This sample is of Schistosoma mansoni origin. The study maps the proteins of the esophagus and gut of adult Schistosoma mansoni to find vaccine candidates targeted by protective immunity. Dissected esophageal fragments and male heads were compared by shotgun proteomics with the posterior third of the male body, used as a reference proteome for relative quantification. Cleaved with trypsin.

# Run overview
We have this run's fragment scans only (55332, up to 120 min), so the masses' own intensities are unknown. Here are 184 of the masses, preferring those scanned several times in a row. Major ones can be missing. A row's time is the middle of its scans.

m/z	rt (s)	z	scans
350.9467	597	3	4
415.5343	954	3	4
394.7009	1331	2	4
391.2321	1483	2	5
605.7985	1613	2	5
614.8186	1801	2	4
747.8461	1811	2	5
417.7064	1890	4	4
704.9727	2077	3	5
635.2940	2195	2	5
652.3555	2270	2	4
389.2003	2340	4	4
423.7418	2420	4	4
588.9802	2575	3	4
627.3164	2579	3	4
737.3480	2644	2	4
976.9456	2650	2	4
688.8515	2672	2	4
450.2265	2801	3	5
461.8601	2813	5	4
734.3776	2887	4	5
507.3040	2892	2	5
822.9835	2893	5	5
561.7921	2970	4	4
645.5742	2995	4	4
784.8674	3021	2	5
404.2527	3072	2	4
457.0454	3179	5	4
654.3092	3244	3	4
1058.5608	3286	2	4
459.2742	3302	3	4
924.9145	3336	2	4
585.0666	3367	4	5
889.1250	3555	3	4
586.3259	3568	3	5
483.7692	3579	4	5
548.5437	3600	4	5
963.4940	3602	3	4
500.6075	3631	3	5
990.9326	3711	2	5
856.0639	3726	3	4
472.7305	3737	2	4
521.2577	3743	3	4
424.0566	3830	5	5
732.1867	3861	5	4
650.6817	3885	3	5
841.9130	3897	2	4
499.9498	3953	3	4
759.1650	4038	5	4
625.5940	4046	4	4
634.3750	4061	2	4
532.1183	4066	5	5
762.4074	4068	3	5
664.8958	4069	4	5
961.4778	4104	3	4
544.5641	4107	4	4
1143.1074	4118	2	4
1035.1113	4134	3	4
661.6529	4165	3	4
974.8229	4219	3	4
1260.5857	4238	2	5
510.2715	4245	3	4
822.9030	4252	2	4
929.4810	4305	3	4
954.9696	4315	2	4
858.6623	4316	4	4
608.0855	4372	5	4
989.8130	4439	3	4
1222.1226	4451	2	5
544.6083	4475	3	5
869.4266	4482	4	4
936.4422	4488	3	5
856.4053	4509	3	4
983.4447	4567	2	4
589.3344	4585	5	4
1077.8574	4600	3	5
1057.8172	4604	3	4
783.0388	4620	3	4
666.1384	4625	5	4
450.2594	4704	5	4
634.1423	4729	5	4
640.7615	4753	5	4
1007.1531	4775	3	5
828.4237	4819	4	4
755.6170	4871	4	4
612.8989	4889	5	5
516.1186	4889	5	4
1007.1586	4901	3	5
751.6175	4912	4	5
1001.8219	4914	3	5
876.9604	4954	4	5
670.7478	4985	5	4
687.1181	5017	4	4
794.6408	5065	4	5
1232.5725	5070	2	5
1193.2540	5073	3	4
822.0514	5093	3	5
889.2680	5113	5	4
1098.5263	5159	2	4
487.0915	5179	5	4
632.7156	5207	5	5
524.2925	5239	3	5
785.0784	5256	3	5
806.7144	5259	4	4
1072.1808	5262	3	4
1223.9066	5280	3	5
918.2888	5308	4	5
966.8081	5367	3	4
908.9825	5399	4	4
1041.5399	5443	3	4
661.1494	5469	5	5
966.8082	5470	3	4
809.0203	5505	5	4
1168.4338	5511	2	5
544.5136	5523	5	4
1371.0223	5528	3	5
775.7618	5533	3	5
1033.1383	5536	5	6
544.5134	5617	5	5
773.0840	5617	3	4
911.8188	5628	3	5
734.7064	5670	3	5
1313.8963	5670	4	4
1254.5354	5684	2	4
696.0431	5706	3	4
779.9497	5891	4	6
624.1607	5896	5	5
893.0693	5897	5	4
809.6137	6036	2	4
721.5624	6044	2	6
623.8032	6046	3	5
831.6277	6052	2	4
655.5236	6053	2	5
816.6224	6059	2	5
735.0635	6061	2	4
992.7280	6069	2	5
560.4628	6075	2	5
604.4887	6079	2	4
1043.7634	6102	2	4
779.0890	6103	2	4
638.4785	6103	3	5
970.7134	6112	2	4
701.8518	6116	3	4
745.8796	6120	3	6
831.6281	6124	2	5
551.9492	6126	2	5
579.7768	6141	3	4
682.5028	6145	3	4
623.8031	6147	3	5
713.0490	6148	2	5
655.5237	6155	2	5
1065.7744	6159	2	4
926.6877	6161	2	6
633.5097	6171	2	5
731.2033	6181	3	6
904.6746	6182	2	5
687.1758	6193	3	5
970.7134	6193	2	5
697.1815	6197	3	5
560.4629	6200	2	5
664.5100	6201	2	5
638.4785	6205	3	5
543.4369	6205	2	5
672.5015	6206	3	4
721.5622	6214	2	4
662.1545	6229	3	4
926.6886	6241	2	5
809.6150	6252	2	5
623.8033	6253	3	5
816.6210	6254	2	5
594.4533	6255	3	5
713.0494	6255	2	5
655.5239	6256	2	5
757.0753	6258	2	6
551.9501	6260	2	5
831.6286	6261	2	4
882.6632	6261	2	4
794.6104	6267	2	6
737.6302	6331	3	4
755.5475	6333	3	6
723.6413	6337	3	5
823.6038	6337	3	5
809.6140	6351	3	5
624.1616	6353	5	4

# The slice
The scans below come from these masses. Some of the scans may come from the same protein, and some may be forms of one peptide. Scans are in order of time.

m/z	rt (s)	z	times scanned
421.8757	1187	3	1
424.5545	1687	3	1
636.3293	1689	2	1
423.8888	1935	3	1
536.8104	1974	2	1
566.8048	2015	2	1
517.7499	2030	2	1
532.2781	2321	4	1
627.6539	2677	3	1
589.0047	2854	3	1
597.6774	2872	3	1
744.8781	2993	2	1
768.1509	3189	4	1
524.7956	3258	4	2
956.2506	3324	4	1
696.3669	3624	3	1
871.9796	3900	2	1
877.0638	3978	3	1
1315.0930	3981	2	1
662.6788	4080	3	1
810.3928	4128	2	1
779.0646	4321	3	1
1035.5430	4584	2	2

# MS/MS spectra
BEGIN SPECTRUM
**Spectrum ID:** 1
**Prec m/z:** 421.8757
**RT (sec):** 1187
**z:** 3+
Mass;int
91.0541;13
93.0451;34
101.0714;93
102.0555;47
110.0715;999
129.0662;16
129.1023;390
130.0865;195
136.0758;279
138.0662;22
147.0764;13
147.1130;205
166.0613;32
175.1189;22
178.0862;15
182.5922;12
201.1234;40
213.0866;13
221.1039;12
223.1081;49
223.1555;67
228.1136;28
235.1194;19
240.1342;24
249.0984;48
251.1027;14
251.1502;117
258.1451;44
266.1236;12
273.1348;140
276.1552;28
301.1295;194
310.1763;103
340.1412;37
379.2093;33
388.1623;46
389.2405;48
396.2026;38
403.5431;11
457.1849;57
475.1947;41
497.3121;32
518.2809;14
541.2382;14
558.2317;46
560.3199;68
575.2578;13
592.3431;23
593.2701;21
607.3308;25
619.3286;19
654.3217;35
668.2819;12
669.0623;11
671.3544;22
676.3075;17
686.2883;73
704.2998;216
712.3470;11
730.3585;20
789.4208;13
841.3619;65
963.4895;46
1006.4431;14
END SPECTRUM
Call: HYSSTQHLYK
ID confidence: high
Source protein: Nesprin-1 (A0A5K4FED1)
Fragment annotation:
101.0714 immonium Q
110.0715 immonium H
129.1023 y1-H2O
130.0865 y1-NH3
136.0758 immonium Y
147.0764 y2-NH3 2+
147.1130 y1
223.1081 int. YS-CO
223.1555 int. HL-CO
251.1027 int. YS
251.1502 int. HL
266.1236 int. QH
273.1348 a2
301.1295 b2
310.1763 y2
379.2093 int. QHL
388.1623 b3
457.1849 b4-H2O
475.1947 b4
558.2317 b5-H2O
560.3199 y4
671.3544 y5-NH3
676.3075 a6
686.2883 b6-H2O
704.2998 b6
789.4208 y6
841.3619 b7
963.4895 y8

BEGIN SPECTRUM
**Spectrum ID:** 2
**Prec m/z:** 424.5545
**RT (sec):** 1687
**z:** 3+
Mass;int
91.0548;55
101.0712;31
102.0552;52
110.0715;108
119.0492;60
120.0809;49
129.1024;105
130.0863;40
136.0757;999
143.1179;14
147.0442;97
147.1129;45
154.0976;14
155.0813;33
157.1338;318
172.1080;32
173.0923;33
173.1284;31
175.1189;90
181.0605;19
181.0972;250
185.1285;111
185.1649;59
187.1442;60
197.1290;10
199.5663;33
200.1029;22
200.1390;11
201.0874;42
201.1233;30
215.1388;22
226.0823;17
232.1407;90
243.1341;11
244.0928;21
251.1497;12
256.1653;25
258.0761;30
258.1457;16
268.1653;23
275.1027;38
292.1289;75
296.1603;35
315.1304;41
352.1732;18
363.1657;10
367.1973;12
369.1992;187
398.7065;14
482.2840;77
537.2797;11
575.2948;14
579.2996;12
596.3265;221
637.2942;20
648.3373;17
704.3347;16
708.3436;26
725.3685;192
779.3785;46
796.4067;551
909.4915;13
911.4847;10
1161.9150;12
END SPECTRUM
Call: YQAIAENLHGR
ID confidence: high
Source protein: Nesprin-1 (A0A5K4FED1)
Fragment annotation:
101.0712 immonium Q
102.0552 immonium E
110.0715 immonium H
136.0757 immonium Y
157.1338 int. AI-CO
172.1080 int. QA-CO
173.0923 int. AE-CO
175.1189 y1
185.1285 int. AI
200.1029 int. QA
201.0874 int. AE
226.0823 int. EN-H2O
232.1407 y2
244.0928 int. EN
251.1497 int. LH
256.1653 int. AIA
275.1027 b2-NH3
292.1289 b2
315.1304 int. AEN
352.1732 y3-NH3
363.1657 b3
369.1992 y3
398.7065 y7 2+
482.2840 y4
579.2996 y5-NH3
596.3265 y5
708.3436 y6-NH3
725.3685 y6
779.3785 y7-NH3
796.4067 y7
909.4915 y8

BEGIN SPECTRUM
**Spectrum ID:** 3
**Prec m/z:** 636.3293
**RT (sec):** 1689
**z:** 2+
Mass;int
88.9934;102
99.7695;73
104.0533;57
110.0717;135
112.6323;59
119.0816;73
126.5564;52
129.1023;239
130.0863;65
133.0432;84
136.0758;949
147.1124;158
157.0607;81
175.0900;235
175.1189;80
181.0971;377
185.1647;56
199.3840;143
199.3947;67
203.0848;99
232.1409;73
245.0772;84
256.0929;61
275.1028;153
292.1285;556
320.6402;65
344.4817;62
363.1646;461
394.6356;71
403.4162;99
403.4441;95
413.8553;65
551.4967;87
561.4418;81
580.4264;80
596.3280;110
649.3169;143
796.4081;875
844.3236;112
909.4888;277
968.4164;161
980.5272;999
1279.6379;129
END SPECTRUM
The same neutral mass as scan 2, at another charge and at about the same time. Recurring here: that scan's b2, b3, y1, y2, y5, y7 and y8.
Call: YQAIAENLHGR
ID confidence: high
Source protein: Nesprin-1 (A0A5K4FED1)
Fragment annotation:
110.0717 immonium H
136.0758 immonium Y
175.1189 y1
232.1409 y2
275.1028 b2-NH3
292.1285 b2
363.1646 b3
596.3280 y5
796.4081 y7
909.4888 y8
980.5272 y9

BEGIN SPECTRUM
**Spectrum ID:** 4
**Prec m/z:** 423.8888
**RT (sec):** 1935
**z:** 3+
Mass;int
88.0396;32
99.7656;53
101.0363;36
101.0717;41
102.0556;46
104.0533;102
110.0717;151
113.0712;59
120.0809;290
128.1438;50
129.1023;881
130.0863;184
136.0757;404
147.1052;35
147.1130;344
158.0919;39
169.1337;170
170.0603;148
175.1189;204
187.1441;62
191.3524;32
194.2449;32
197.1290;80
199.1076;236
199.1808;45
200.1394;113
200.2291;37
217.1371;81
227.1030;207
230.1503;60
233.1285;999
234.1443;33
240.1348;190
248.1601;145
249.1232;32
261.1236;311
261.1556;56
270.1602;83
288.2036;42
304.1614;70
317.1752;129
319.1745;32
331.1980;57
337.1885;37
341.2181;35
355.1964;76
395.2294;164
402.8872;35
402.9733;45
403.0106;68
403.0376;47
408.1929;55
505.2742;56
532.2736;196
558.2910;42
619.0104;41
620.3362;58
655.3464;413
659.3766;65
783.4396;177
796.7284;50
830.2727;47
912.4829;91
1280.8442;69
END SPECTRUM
Call: PYPEKPYFTK
ID confidence: high
Source protein: Nesprin-1 (A0A5K4FED1)
Fragment annotation:
102.0556 immonium E
120.0809 immonium F
129.1023 y1-H2O
130.0863 y1-NH3
136.0757 immonium Y
147.1130 y1
199.1076 int. PE-CO
227.1030 int. PE
230.1503 y2-H2O
233.1285 a2
248.1601 y2
249.1232 int. FT
261.1236 b2
319.1745 y5-H2O 2+
337.1885 int. PEK-H2O
355.1964 int. PEK
395.2294 y3
408.1929 int. PYF
505.2742 y8 2+
558.2910 y4
655.3464 y5
783.4396 y6
912.4829 y7

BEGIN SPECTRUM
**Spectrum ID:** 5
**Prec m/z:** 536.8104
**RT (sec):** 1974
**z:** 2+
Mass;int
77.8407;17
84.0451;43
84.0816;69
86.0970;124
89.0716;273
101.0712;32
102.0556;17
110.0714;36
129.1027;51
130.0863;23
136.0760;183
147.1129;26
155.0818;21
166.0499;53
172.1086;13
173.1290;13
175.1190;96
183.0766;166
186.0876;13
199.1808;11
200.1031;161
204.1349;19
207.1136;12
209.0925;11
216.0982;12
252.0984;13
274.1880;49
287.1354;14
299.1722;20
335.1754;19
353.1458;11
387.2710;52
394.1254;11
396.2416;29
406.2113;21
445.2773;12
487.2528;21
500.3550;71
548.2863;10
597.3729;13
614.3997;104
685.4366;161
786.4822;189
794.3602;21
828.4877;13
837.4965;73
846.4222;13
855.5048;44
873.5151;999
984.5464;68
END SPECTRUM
Call: AQSTANLIVR
ID confidence: high
Source protein: Nesprin-1 (A0A5K4FED1)
Fragment annotation:
84.0451 immonium Q-NH3
86.0970 immonium L/I
101.0712 immonium Q
172.1086 a2
175.1190 y1
183.0766 b2-NH3
186.0876 int. AN
200.1031 b2
216.0982 int. QS
274.1880 y2
287.1354 b3
299.1722 int. ANL
387.2710 y3
500.3550 y4
597.3729 y5-NH3
614.3997 y5
685.4366 y6
786.4822 y7
855.5048 y8-H2O
873.5151 y8
984.5464 y9-NH3

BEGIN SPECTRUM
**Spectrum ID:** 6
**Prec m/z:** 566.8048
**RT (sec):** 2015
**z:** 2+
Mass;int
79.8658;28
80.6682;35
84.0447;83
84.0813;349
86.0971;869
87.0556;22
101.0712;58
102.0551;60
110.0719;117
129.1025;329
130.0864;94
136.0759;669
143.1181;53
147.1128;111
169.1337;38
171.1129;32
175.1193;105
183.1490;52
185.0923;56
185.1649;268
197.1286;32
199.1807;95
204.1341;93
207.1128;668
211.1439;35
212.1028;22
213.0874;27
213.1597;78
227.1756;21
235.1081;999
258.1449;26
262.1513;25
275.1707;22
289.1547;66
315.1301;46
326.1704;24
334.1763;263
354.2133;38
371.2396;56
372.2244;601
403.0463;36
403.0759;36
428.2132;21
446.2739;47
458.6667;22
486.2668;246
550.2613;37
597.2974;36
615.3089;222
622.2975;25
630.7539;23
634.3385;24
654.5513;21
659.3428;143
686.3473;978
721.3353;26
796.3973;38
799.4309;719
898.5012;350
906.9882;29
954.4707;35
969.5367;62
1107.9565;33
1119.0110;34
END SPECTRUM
Call: YAVIAENPAGK
ID confidence: high
Source protein: Nesprin-1 (A0A5K4FED1)
Fragment annotation:
84.0447 immonium E-H2O
84.0813 immonium K-NH3
86.0971 immonium L/I
87.0556 immonium N
102.0551 immonium E
129.1025 y1-H2O
130.0864 y1-NH3
136.0759 immonium Y
143.1181 int. AV-CO
147.1128 y1
171.1129 int. AV
185.1649 int. VI-CO
204.1341 y2
207.1128 a2
212.1028 int. NP
213.1597 int. VI
235.1081 b2
258.1449 y3-NH3
275.1707 y3
315.1301 int. AEN
334.1763 b3
354.2133 y4-H2O
372.2244 y4
428.2132 int. IAEN
486.2668 y5
597.2974 y6-H2O
615.3089 y6
686.3473 y7
799.4309 y8
898.5012 y9
969.5367 y10

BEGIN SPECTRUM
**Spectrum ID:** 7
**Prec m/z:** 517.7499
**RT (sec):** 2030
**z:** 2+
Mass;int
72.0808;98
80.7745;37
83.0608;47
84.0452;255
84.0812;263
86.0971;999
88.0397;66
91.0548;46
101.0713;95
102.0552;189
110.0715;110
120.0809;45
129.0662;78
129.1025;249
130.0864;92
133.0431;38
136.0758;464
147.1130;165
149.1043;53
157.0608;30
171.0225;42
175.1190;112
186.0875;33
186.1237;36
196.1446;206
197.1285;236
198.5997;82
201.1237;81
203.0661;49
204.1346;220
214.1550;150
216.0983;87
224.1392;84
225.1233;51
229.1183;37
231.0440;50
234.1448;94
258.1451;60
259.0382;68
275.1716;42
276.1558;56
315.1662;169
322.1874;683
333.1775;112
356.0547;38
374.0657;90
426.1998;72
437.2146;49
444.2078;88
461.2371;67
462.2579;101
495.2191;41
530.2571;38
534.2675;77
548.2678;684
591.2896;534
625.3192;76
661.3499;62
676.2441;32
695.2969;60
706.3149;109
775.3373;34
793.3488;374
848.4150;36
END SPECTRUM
Call: QLSDGPDFR
ID confidence: high
Source protein: Nesprin-1 (A0A5K4FED1)
Fragment annotation:
84.0452 immonium Q-NH3
86.0971 immonium L/I
88.0397 immonium D
101.0713 a1
120.0809 immonium F
175.1190 y1
201.1237 int. LS
203.0661 int. SD
214.1550 a2
224.1392 b2-H2O
225.1233 b2-NH3
322.1874 y2
426.1998 b4-H2O
437.2146 y3
444.2078 b4
534.2675 y4
591.2896 y5
695.2969 b7-H2O
706.3149 y6
775.3373 y7-H2O
793.3488 y7

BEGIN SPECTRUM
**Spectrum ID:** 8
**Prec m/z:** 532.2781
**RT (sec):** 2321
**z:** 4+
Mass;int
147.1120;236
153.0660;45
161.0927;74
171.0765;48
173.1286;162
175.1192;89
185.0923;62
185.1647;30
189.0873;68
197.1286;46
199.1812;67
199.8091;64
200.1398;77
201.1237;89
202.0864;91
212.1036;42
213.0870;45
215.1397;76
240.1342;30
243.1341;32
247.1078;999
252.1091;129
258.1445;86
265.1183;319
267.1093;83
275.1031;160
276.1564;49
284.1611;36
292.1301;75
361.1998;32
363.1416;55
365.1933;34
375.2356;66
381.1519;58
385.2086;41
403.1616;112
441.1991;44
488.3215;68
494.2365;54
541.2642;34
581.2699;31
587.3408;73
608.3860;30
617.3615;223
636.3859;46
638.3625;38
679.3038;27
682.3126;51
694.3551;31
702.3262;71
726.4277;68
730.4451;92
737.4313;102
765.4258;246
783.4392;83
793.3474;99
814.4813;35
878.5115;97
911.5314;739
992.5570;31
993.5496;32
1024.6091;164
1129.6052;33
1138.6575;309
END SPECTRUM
Call: EYQTSLEHNLPARPTLEK
ID confidence: fairly high
Source protein: Nesprin-1 (A0A5K4FED1)
Fragment annotation:
147.1120 y1
258.1445 y2-H2O
265.1183 a2
275.1031 b2-H2O
276.1564 y2
363.1416 int. EHN-H2O
365.1933 int. HNL
381.1519 int. EHN
403.1616 b3-H2O
494.2365 int. LEHN
587.3408 y5
636.3859 int. PARPTL
638.3625 y11 2+
814.4813 y7
911.5314 y8
1024.6091 y9
1138.6575 y10

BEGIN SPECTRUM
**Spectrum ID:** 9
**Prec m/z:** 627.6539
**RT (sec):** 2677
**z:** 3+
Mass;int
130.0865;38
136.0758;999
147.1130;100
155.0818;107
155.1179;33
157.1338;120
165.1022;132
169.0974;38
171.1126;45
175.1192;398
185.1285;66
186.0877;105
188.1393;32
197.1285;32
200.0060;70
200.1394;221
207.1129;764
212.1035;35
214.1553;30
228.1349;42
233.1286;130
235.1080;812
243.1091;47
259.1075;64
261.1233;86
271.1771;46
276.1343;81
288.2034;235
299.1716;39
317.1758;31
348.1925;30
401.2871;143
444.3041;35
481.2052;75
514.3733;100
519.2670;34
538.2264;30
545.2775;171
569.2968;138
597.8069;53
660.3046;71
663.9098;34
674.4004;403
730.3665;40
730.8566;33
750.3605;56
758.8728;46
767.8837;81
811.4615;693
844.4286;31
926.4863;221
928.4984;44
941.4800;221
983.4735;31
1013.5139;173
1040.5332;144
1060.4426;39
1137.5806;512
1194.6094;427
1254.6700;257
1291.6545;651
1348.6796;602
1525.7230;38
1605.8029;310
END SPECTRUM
Call: YAIGQGPGPNDHC[Carbamidomethyl]LIIR
ID confidence: high
Source protein: Nesprin-1 (A0A5K4FED1)
Fragment annotation:
136.0758 immonium Y
155.0818 int. GP
157.1338 int. AI-CO
171.1126 int. IG
175.1192 y1
185.1285 int. AI
186.0877 int. GQ
207.1129 a2
212.1035 int. PN
235.1080 b2
243.1091 int. GQG
271.1771 y2-NH3
288.2034 y2
299.1716 int. IGQ
348.1925 b3
401.2871 y3
481.2052 int. PGPND
514.3733 y4
569.2968 y9 2+
597.8069 y10 2+
674.4004 y5
730.3665 y13-NH3 2+
758.8728 y14-NH3 2+
811.4615 y6
926.4863 y7
1040.5332 y8
1137.5806 y9
1194.6094 y10
1291.6545 y11
1348.6796 y12

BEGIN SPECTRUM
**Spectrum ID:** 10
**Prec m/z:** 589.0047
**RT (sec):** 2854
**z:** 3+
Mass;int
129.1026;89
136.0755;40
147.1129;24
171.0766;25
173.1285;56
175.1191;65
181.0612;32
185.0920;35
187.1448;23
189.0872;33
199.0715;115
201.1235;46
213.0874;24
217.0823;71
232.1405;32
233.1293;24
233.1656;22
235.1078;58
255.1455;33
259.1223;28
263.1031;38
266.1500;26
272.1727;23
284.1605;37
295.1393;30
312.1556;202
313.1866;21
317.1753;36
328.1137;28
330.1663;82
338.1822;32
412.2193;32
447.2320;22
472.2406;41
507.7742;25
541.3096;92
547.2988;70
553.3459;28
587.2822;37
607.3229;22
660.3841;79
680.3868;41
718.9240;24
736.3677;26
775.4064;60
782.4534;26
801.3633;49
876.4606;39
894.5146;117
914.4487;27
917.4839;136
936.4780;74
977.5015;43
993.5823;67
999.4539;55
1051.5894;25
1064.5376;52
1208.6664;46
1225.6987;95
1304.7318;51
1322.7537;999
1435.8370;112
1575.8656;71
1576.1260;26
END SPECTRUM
Call: ESLLPSQVTLRPTAPR
ID confidence: fairly high
Source protein: Nesprin-1 (A0A5K4FED1)
Fragment annotation:
173.1285 int. SL-CO
175.1191 y1
185.0920 int. PS
189.0872 a2
199.0715 b2-H2O
201.1235 int. SL
217.0823 b2
255.1455 y2-NH3
272.1727 y2
312.1556 b3-H2O
330.1663 b3
412.2193 int. PSQV
541.3096 y5
680.3868 y6-NH3
894.5146 y8-NH3
993.5823 y9-NH3
1208.6664 y11-NH3
1225.6987 y11
1304.7318 b12-NH3
1322.7537 y12
1435.8370 y13

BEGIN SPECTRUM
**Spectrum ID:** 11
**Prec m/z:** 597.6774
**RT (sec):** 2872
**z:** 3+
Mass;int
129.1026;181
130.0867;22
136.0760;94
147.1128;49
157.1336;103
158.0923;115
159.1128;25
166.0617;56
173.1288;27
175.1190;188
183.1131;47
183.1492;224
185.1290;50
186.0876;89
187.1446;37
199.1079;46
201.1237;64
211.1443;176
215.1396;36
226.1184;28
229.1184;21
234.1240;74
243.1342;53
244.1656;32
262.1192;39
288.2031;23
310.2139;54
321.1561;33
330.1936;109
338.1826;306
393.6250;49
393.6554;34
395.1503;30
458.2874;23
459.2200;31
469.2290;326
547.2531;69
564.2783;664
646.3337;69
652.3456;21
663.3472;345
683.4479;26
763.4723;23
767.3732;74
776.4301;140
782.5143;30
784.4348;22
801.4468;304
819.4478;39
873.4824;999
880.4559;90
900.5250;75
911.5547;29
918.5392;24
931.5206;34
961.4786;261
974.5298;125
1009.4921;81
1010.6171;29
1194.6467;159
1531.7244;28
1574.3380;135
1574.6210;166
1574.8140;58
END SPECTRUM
Call: HPIKLEVTPIVPEYR
ID confidence: high
Source protein: Nesprin-1 (A0A5K4FED1)
Fragment annotation:
136.0760 immonium Y
158.0923 y1-NH3
173.1288 int. VT-CO
175.1190 y1
183.1131 int. VT-H2O
183.1492 int. PI-CO
199.1079 int. TP
201.1237 int. VT
211.1443 int. PI
215.1396 int. LE-CO
229.1184 int. EV
243.1342 int. LE
310.2139 int. PIV
321.1561 y2-NH3
330.1936 b3-H2O
338.1826 y2
458.2874 b4-H2O
547.2531 y4-NH3
564.2783 y4
663.3472 y5
776.4301 y6
873.4824 y7
900.5250 b8-H2O
918.5392 b8
974.5298 y8

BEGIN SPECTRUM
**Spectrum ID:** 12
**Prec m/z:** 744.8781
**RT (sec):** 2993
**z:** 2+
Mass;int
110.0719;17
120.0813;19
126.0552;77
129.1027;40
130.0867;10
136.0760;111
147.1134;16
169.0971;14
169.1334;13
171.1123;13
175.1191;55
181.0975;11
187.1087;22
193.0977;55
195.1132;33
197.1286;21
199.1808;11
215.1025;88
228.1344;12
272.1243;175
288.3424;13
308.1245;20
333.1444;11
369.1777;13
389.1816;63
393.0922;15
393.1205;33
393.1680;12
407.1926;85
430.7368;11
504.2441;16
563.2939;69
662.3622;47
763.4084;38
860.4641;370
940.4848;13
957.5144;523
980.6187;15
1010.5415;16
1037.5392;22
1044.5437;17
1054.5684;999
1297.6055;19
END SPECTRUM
Call: VDGYPPPTVTWTR
ID confidence: high
Source protein: Nesprin-1 (A0A5K4FED1)
Fragment annotation:
136.0760 immonium Y
175.1191 y1
187.1087 a2
195.1132 int. PP
215.1025 b2
272.1243 b3
389.1816 int. TWT
430.7368 y7 2+
563.2939 y4
662.3622 y5
763.4084 y6
860.4641 y7
940.4848 y8-NH3
957.5144 y8
1037.5392 y9-NH3
1054.5684 y9

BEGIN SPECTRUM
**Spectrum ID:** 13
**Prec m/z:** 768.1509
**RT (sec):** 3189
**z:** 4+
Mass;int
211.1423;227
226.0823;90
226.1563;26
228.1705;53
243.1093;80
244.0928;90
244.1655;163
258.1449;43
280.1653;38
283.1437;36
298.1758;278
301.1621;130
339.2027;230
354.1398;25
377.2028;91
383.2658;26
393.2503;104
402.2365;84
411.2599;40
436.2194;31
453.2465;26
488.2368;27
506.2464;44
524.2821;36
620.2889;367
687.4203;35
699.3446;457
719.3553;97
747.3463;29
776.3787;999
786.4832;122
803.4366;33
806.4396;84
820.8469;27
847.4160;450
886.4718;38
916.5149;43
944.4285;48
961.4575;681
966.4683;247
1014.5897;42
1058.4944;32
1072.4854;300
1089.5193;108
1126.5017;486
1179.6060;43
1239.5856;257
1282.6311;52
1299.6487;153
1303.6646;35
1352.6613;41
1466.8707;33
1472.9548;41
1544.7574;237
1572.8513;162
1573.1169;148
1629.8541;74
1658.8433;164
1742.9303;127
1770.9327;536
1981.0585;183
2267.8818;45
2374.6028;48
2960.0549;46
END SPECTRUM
Call: GSRPVSDYGRPPQFILPLQNAGVNETEK
ID confidence: fairly high
Source protein: Nesprin-1 (A0A5K4FED1)
Fragment annotation:
211.1423 int. LP
226.0823 int. NE-H2O
243.1093 int. QN
244.0928 int. NE
258.1449 y2-H2O
301.1621 b3
339.2027 int. PLQ
377.2028 y3
453.2465 int. PLQN
488.2368 y4-H2O
506.2464 y4
524.2821 int. PLQNA
620.2889 y5
699.3446 b7
719.3553 y6
776.3787 y7
847.4160 y8
944.4285 y9-NH3
961.4575 y9
1058.4944 b10-NH3
1072.4854 y10-NH3
1089.5193 y10
1282.6311 y12-NH3
1299.6487 y12
1544.7574 b14
1742.9303 a16
1770.9327 b16
1981.0585 b18

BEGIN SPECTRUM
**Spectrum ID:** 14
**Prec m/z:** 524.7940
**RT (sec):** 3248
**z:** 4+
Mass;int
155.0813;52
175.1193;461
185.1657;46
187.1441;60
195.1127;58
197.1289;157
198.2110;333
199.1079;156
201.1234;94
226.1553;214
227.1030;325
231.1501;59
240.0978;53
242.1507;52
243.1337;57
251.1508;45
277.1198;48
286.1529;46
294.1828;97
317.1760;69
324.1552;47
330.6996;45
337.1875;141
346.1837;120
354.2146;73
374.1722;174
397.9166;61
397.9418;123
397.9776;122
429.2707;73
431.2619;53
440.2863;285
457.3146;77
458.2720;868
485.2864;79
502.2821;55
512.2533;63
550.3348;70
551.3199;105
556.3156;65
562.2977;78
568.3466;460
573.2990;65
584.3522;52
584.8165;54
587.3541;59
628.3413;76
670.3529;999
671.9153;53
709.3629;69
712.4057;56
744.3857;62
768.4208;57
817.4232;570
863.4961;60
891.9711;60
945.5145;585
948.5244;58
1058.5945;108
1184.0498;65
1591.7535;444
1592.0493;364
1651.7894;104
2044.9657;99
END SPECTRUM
Call: KPTIQPPEFIKFPDSPVR
ID confidence: high
Source protein: Nesprin-1 (A0A5K4FED1)
Fragment annotation:
175.1193 y1
195.1127 int. PP
197.1289 int. PV
199.1079 int. PT
226.1553 b2
227.1030 int. PE
242.1507 int. IQ
277.1198 int. EF
324.1552 int. PPE
354.2146 y3-NH3
374.1722 int. PEF
440.2863 b4
458.2720 y4
550.3348 b5-H2O
551.3199 b5-NH3
568.3466 b5
573.2990 y5
670.3529 y6
712.4057 int. PPEFIK
817.4232 y7
945.5145 y8
1058.5945 y9

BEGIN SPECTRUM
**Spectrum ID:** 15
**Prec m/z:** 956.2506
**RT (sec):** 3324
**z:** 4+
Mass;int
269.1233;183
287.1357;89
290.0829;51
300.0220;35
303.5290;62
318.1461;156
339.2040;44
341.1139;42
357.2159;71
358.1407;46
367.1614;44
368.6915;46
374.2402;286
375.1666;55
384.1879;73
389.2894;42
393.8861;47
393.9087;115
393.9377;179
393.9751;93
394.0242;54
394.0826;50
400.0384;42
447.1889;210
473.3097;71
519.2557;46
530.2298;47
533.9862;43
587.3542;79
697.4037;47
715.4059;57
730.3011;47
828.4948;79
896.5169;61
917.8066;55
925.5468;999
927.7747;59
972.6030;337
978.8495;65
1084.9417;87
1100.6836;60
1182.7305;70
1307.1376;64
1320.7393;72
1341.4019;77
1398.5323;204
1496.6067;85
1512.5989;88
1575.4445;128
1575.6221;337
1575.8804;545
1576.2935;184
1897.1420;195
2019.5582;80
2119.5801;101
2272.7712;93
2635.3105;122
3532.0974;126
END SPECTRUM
Call: ATNPYGEC[Carbamidomethyl]STTC[Carbamidomethyl]QVDIKPARPPVIIQPLQNVNLK
ID confidence: fairly high
Source protein: Nesprin-1 (A0A5K4FED1)
Fragment annotation:
269.1233 b3-H2O
287.1357 b3
318.1461 int. PYG
339.2040 int. IQP
357.2159 y3-NH3
367.1614 b4-NH3
374.2402 y3
375.1666 int. NPY
384.1879 b4
447.1889 int. PYGE
473.3097 y4
530.2298 b5-NH3
587.3542 y5
715.4059 y6
828.4948 y7
925.5468 y8
1897.1420 y17

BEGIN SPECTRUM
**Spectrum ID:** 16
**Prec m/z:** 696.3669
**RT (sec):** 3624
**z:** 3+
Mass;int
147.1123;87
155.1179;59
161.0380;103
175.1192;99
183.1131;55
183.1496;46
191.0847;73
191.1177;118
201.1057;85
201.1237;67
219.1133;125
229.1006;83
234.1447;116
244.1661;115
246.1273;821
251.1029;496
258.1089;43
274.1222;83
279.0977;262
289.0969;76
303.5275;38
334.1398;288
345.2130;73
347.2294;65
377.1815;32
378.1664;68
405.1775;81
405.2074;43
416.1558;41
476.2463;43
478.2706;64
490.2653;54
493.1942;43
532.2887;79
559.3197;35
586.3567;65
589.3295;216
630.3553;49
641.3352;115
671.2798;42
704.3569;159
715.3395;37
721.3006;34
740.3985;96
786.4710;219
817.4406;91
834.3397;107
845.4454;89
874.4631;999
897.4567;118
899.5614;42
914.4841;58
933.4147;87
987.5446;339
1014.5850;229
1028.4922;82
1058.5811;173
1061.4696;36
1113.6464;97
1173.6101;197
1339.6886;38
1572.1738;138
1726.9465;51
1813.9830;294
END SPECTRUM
Call: C[Carbamidomethyl]ISSGLLTVLEPERPYPR
ID confidence: fairly high
Source protein: Nesprin-1 (A0A5K4FED1)
Fragment annotation:
175.1192 y1
246.1273 a2
274.1222 b2
532.2887 y4
897.4567 y7-NH3
914.4841 y7
1173.6101 b11
1726.9465 y15
1813.9830 y16
Probably mixed in: SMSIHDYVQC[Carbamidomethyl]QVYMLSK, charge 3, m/z 696.99; its peaks: y1 147.1123, y2 234.1447, y3 347.2294, y4 478.2706, y5 641.3352, b6 671.2798, y6 740.3985, b8 933.4147, y8 1028.4922, b9 1061.4696

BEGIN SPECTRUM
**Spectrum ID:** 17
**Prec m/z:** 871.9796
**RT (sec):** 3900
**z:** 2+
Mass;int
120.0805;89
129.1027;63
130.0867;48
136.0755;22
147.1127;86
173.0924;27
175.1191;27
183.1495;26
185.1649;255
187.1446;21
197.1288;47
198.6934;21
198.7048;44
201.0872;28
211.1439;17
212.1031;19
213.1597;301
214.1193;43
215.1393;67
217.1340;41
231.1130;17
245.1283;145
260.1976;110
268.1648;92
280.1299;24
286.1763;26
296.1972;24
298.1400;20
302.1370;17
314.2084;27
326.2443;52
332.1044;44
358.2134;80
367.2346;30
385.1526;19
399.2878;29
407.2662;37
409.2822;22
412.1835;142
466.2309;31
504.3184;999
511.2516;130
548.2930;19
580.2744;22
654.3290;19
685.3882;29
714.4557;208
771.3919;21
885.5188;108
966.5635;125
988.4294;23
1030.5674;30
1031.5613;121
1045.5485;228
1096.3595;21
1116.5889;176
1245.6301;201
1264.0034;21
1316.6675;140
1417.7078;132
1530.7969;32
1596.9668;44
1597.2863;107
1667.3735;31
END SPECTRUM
Call: LVLTAEAC[Carbamidomethyl]GNPIPFIK
ID confidence: high
Source protein: Nesprin-1 (A0A5K4FED1)
Fragment annotation:
120.0805 immonium F
129.1027 y1-H2O
130.0867 y1-NH3
147.1127 y1
173.0924 int. TA
183.1495 int. PI-CO
185.1649 a2
187.1446 int. LT-CO
197.1288 int. LT-H2O
201.0872 int. AE
211.1439 int. PI
212.1031 int. NP
213.1597 b2
215.1393 int. LT
217.1340 int. PF-CO
245.1283 int. PF
260.1976 y2
268.1648 int. LTA-H2O
286.1763 int. LTA
296.1972 int. VLT-H2O
302.1370 int. TAE
314.2084 int. VLT
326.2443 b3
332.1044 int. C[Carbamidomethyl]GN
358.2134 int. IPF
407.2662 y3
409.2822 b4-H2O
504.3184 y4
714.4557 y6
885.5188 y8
1045.5485 y9
1116.5889 y10
1245.6301 y11
1316.6675 y12
1417.7078 y13
1530.7969 y14

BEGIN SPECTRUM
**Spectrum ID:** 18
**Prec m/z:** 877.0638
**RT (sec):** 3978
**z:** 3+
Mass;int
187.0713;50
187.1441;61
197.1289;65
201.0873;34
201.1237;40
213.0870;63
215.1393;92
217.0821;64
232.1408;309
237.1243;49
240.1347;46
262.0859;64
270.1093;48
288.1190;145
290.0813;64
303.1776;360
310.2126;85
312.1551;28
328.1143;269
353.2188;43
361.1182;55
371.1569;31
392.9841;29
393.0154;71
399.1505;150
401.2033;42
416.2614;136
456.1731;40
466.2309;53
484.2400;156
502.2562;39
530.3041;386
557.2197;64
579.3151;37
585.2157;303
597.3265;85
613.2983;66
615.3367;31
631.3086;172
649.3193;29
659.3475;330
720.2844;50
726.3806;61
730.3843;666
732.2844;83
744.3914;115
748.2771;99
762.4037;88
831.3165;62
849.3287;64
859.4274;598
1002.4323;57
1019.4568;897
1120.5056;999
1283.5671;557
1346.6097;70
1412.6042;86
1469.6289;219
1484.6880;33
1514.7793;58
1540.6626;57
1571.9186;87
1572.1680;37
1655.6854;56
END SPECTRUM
Call: LTLSEAFPDDAGEYTC[Carbamidomethyl]EAENIAGR
ID confidence: high
Source protein: Nesprin-1 (A0A5K4FED1)
Fragment annotation:
187.0713 int. DA
187.1441 a2
197.1289 b2-H2O
201.0873 int. EA
201.1237 int. LS
213.0870 int. PD
215.1393 b2
217.0821 int. SE
232.1408 y2
262.0859 int. TC[Carbamidomethyl]
270.1093 int. SEA-H2O
288.1190 int. SEA
290.0813 int. C[Carbamidomethyl]E
303.1776 y3
310.2126 b3-H2O
328.1143 int. PDD
361.1182 int. C[Carbamidomethyl]EA
399.1505 int. PDDA
401.2033 int. LSEA
416.2614 y4
456.1731 int. PDDAG
530.3041 y5
585.2157 int. PDDAGE
597.3265 b6-H2O
615.3367 b6
659.3475 y6
730.3843 y7
744.3914 b7-H2O
762.4037 b7
859.4274 y8
1002.4323 y9-NH3
1019.4568 y9
1120.5056 y10
1283.5671 y11
1346.6097 b13
1412.6042 y12
1469.6289 y13
1540.6626 y14
1655.6854 y15

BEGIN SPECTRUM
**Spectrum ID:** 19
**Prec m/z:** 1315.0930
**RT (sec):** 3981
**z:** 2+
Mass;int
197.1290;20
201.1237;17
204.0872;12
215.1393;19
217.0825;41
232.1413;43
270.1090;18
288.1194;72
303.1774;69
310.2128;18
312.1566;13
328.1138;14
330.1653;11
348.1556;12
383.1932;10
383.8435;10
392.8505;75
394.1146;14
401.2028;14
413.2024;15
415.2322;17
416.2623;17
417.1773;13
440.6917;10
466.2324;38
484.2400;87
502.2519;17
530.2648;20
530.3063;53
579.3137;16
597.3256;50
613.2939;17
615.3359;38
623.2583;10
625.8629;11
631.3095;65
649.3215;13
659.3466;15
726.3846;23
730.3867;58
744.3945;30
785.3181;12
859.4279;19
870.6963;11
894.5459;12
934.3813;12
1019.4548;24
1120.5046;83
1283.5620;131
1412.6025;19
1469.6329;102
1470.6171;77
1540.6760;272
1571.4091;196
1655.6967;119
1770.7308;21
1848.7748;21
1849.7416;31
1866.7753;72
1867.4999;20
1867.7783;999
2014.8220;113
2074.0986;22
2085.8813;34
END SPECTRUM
The same neutral mass as scan 18, at another charge and at about the same time. Recurring here: scan 18's y8, y9, y10, y11, y12, y13, y14 and y15.
Call: LTLSEAFPDDAGEYTC[Carbamidomethyl]EAENIAGR
ID confidence: high
Source protein: Nesprin-1 (A0A5K4FED1)
Fragment annotation:
197.1290 b2-H2O
201.1237 int. LS
215.1393 b2
217.0825 int. SE
232.1413 y2
270.1090 int. SEA-H2O
288.1194 int. SEA
303.1774 y3
310.2128 b3-H2O
312.1566 int. LSE-H2O
328.1138 int. PDD
330.1653 int. LSE
348.1556 int. EAF
401.2028 int. LSEA
416.2623 y4
530.3063 y5
597.3256 b6-H2O
615.3359 b6
659.3466 y6
730.3867 y7
744.3945 b7-H2O
859.4279 y8
934.3813 y17 2+
1019.4548 y9
1120.5046 y10
1283.5620 y11
1412.6025 y12
1469.6329 y13
1540.6760 y14
1655.6967 y15
1867.7783 y17
2014.8220 y18
2085.8813 y19

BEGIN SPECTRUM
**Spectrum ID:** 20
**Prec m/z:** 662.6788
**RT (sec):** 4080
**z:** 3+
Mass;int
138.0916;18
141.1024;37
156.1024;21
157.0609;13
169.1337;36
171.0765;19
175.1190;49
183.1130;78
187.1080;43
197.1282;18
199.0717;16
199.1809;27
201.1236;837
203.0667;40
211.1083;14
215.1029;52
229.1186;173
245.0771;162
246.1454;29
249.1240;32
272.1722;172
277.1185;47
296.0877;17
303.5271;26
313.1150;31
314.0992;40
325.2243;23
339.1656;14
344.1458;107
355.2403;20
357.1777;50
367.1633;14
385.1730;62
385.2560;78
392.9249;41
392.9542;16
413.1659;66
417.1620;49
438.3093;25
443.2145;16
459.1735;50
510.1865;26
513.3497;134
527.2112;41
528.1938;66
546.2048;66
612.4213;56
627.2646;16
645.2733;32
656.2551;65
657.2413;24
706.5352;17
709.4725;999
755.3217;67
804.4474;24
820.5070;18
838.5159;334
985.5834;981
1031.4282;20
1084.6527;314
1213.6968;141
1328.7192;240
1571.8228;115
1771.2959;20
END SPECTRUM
Call: DLQSDVDEVFEPVKIPR
ID confidence: high
Source protein: Nesprin-1 (A0A5K4FED1)
Fragment annotation:
169.1337 int. PV-CO
175.1190 y1
187.1080 int. DV-CO
197.1282 int. PV
201.1236 a2
203.0667 int. SD
211.1083 b2-H2O
215.1029 int. DV
229.1186 b2
245.0771 int. DE
249.1240 int. FE-CO
272.1722 y2
277.1185 int. FE
325.2243 int. PVK
339.1656 b3-H2O
344.1458 int. VDE
355.2403 y6 2+
357.1777 b3
385.2560 y3
417.1620 int. SDVD
438.3093 int. PVKI
443.2145 int. VDEV
459.1735 int. DVDE
513.3497 y4
612.4213 y5
709.4725 y6
755.3217 b7-H2O
820.5070 y7-H2O
838.5159 y7
985.5834 y8
1084.6527 y9
1213.6968 y10
1328.7192 y11

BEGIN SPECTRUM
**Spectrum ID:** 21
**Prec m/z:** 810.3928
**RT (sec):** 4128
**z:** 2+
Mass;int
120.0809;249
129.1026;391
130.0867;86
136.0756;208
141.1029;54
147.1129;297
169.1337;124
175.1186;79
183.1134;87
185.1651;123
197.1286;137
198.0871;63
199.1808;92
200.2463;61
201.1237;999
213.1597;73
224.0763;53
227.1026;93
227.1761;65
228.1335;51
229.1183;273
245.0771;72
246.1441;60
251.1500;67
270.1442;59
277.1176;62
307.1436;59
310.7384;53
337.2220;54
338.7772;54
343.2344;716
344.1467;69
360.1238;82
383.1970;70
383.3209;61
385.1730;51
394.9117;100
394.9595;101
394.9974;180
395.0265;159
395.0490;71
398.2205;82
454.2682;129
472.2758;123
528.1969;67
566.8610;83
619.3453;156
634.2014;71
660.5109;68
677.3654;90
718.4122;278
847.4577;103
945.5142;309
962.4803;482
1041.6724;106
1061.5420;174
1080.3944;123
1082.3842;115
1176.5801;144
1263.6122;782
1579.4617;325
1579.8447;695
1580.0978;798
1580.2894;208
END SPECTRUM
Compared with scan 20, this peptide measures about 366.24 Da lighter. Recurring here: that scan's b2. Shifted by that mass: that scan's y6 to 343.2344 (y3 here), y7 to 472.2758 (y4 here), y8 to 619.3453 (y5 here), y9 to 718.4122 (y6 here), y10 to 847.4577 (y7 here).
Call: DLQSDVDEVFEPVK
ID confidence: high
Source protein: Nesprin-1 (A0A5K4FED1)
Fragment annotation:
120.0809 immonium F
129.1026 y1-H2O
130.0867 y1-NH3
147.1129 y1
169.1337 int. PV-CO
197.1286 int. PV
201.1237 a2
227.1026 int. EP
229.1183 b2
245.0771 int. DE
277.1176 int. FE
343.2344 y3
344.1467 int. VDE
454.2682 y4-H2O
472.2758 y4
619.3453 y5
718.4122 y6
847.4577 y7
962.4803 y8
1061.5420 y9
1176.5801 y10
1263.6122 y11

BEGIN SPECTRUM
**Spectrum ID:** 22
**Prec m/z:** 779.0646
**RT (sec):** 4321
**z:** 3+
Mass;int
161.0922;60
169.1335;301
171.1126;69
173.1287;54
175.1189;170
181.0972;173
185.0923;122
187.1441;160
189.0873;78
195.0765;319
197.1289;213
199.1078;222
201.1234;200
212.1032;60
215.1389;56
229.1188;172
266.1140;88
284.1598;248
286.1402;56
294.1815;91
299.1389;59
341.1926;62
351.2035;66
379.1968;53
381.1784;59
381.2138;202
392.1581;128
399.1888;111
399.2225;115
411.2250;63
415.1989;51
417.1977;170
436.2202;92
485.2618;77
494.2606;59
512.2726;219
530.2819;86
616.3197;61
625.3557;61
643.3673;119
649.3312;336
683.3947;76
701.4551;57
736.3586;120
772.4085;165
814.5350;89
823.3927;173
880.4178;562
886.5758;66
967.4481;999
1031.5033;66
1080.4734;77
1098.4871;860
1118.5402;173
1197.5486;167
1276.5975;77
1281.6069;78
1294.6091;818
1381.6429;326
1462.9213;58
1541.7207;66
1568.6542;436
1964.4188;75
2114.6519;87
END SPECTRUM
Call: TSIDLLPTISPVMSGSSPEFTR
ID confidence: high
Source protein: Nesprin-1 (A0A5K4FED1)
Fragment annotation:
161.0922 a2
169.1335 int. PV-CO
171.1126 int. PT-CO
173.1287 int. SI-CO
175.1189 y1
181.0972 int. PT-H2O
185.0923 int. SP
187.1441 int. TI-CO
189.0873 b2
197.1289 int. PV
199.1078 int. PT
201.1234 int. SI
215.1389 int. TI
229.1188 int. ID
284.1598 b3-H2O
399.1888 b4-H2O
399.2225 int. PTIS
415.1989 int. SPVM
417.1977 b4
512.2726 b5-H2O
530.2819 b5
625.3557 b6-H2O
643.3673 b6
649.3312 y5
736.3586 y6
823.3927 y7
880.4178 y8
967.4481 y9
1080.4734 y10-H2O
1098.4871 y10
1197.5486 y11
1276.5975 y12-H2O
1294.6091 y12
1381.6429 y13

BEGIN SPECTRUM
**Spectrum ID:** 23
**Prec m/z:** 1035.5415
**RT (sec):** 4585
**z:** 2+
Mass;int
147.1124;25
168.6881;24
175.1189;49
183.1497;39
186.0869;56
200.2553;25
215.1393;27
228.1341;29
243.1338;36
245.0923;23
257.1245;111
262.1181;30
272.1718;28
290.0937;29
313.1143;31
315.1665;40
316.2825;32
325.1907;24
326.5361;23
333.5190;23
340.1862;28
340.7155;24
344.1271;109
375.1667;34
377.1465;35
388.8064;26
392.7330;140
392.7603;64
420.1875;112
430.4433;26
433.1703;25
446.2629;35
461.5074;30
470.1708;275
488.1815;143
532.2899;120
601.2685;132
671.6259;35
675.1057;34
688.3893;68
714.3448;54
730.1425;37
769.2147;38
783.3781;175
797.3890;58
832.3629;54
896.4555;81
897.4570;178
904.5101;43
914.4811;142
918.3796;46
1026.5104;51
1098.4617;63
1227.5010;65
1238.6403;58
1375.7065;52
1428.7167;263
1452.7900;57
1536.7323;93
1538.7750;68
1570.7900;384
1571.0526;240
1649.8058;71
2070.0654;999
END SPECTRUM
Call: C[Pyro-carbamidomethyl]ISSGLLTVLEPERPYPR
ID confidence: medium
Source protein: Nesprin-1 (A0A5K4FED1), if the peptide is right
Fragment annotation:
175.1189 y1
272.1718 y2
340.1862 int. LEP
344.1271 b3
470.1708 b5-H2O
488.1815 b5
532.2899 y4
601.2685 b6
688.3893 y5
714.3448 b7
797.3890 b8-H2O
896.4555 b9-H2O
897.4570 y7-NH3
1026.5104 y8-NH3
1238.6403 y10-NH3
1452.7900 y12-NH3
1538.7750 b14
2070.0654 p

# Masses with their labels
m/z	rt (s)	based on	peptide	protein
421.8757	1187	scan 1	HYSSTQHLYK	Nesprin-1 (A0A5K4FED1)
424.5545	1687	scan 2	YQAIAENLHGR	Nesprin-1 (A0A5K4FED1)
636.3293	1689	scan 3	YQAIAENLHGR	Nesprin-1 (A0A5K4FED1)
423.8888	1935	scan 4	PYPEKPYFTK	Nesprin-1 (A0A5K4FED1)
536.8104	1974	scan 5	AQSTANLIVR	Nesprin-1 (A0A5K4FED1)
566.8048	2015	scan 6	YAVIAENPAGK	Nesprin-1 (A0A5K4FED1)
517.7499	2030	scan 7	QLSDGPDFR	Nesprin-1 (A0A5K4FED1)
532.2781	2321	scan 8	EYQTSLEHNLPARPTLEK	Nesprin-1 (A0A5K4FED1)
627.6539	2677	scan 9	YAIGQGPGPNDHC[Carbamidomethyl]LIIR	Nesprin-1 (A0A5K4FED1)
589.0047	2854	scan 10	ESLLPSQVTLRPTAPR	Nesprin-1 (A0A5K4FED1)
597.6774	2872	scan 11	HPIKLEVTPIVPEYR	Nesprin-1 (A0A5K4FED1)
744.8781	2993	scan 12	VDGYPPPTVTWTR	Nesprin-1 (A0A5K4FED1)
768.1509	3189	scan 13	GSRPVSDYGRPPQFILPLQNAGVNETEK	Nesprin-1 (A0A5K4FED1)
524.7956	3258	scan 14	KPTIQPPEFIKFPDSPVR	Nesprin-1 (A0A5K4FED1)
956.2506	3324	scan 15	ATNPYGEC[Carbamidomethyl]STTC[Carbamidomethyl]QVDIKPARPPVIIQPLQNVNLK	Nesprin-1 (A0A5K4FED1)
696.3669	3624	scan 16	C[Carbamidomethyl]ISSGLLTVLEPERPYPR	Nesprin-1 (A0A5K4FED1)
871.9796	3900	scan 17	LVLTAEAC[Carbamidomethyl]GNPIPFIK	Nesprin-1 (A0A5K4FED1)
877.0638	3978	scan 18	LTLSEAFPDDAGEYTC[Carbamidomethyl]EAENIAGR	Nesprin-1 (A0A5K4FED1)
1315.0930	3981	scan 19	LTLSEAFPDDAGEYTC[Carbamidomethyl]EAENIAGR	Nesprin-1 (A0A5K4FED1)
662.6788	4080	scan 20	DLQSDVDEVFEPVKIPR	Nesprin-1 (A0A5K4FED1)
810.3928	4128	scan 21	DLQSDVDEVFEPVK	Nesprin-1 (A0A5K4FED1)
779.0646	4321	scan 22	TSIDLLPTISPVMSGSSPEFTR	Nesprin-1 (A0A5K4FED1)
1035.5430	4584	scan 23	C[Pyro-carbamidomethyl]ISSGLLTVLEPERPYPR (uncertain)	Nesprin-1 (A0A5K4FED1), if the peptide is right

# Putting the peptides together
- Scans 1, 2, 3, 4, 5, 6, 7, 8, 9, 10, 11, 12, 13, 14, 15, 16, 17, 18, 19, 20, 21 and 22: 20 peptides of Nesprin-1 (A0A5K4FED1). These scans cover residues 1375-1408, 1494-1509, 1513-1529, 1584-1611, 1794-1815, 1860-1876, 1886-1896, 2029-2038, 2121-2138, 2259-2273, 2450-2458, 2468-2501, 2530-2542, 2578-2606, 2635-2644, 2658-2673 and 2755-2772 of its 5676 residues. Scan 23 may belong here too.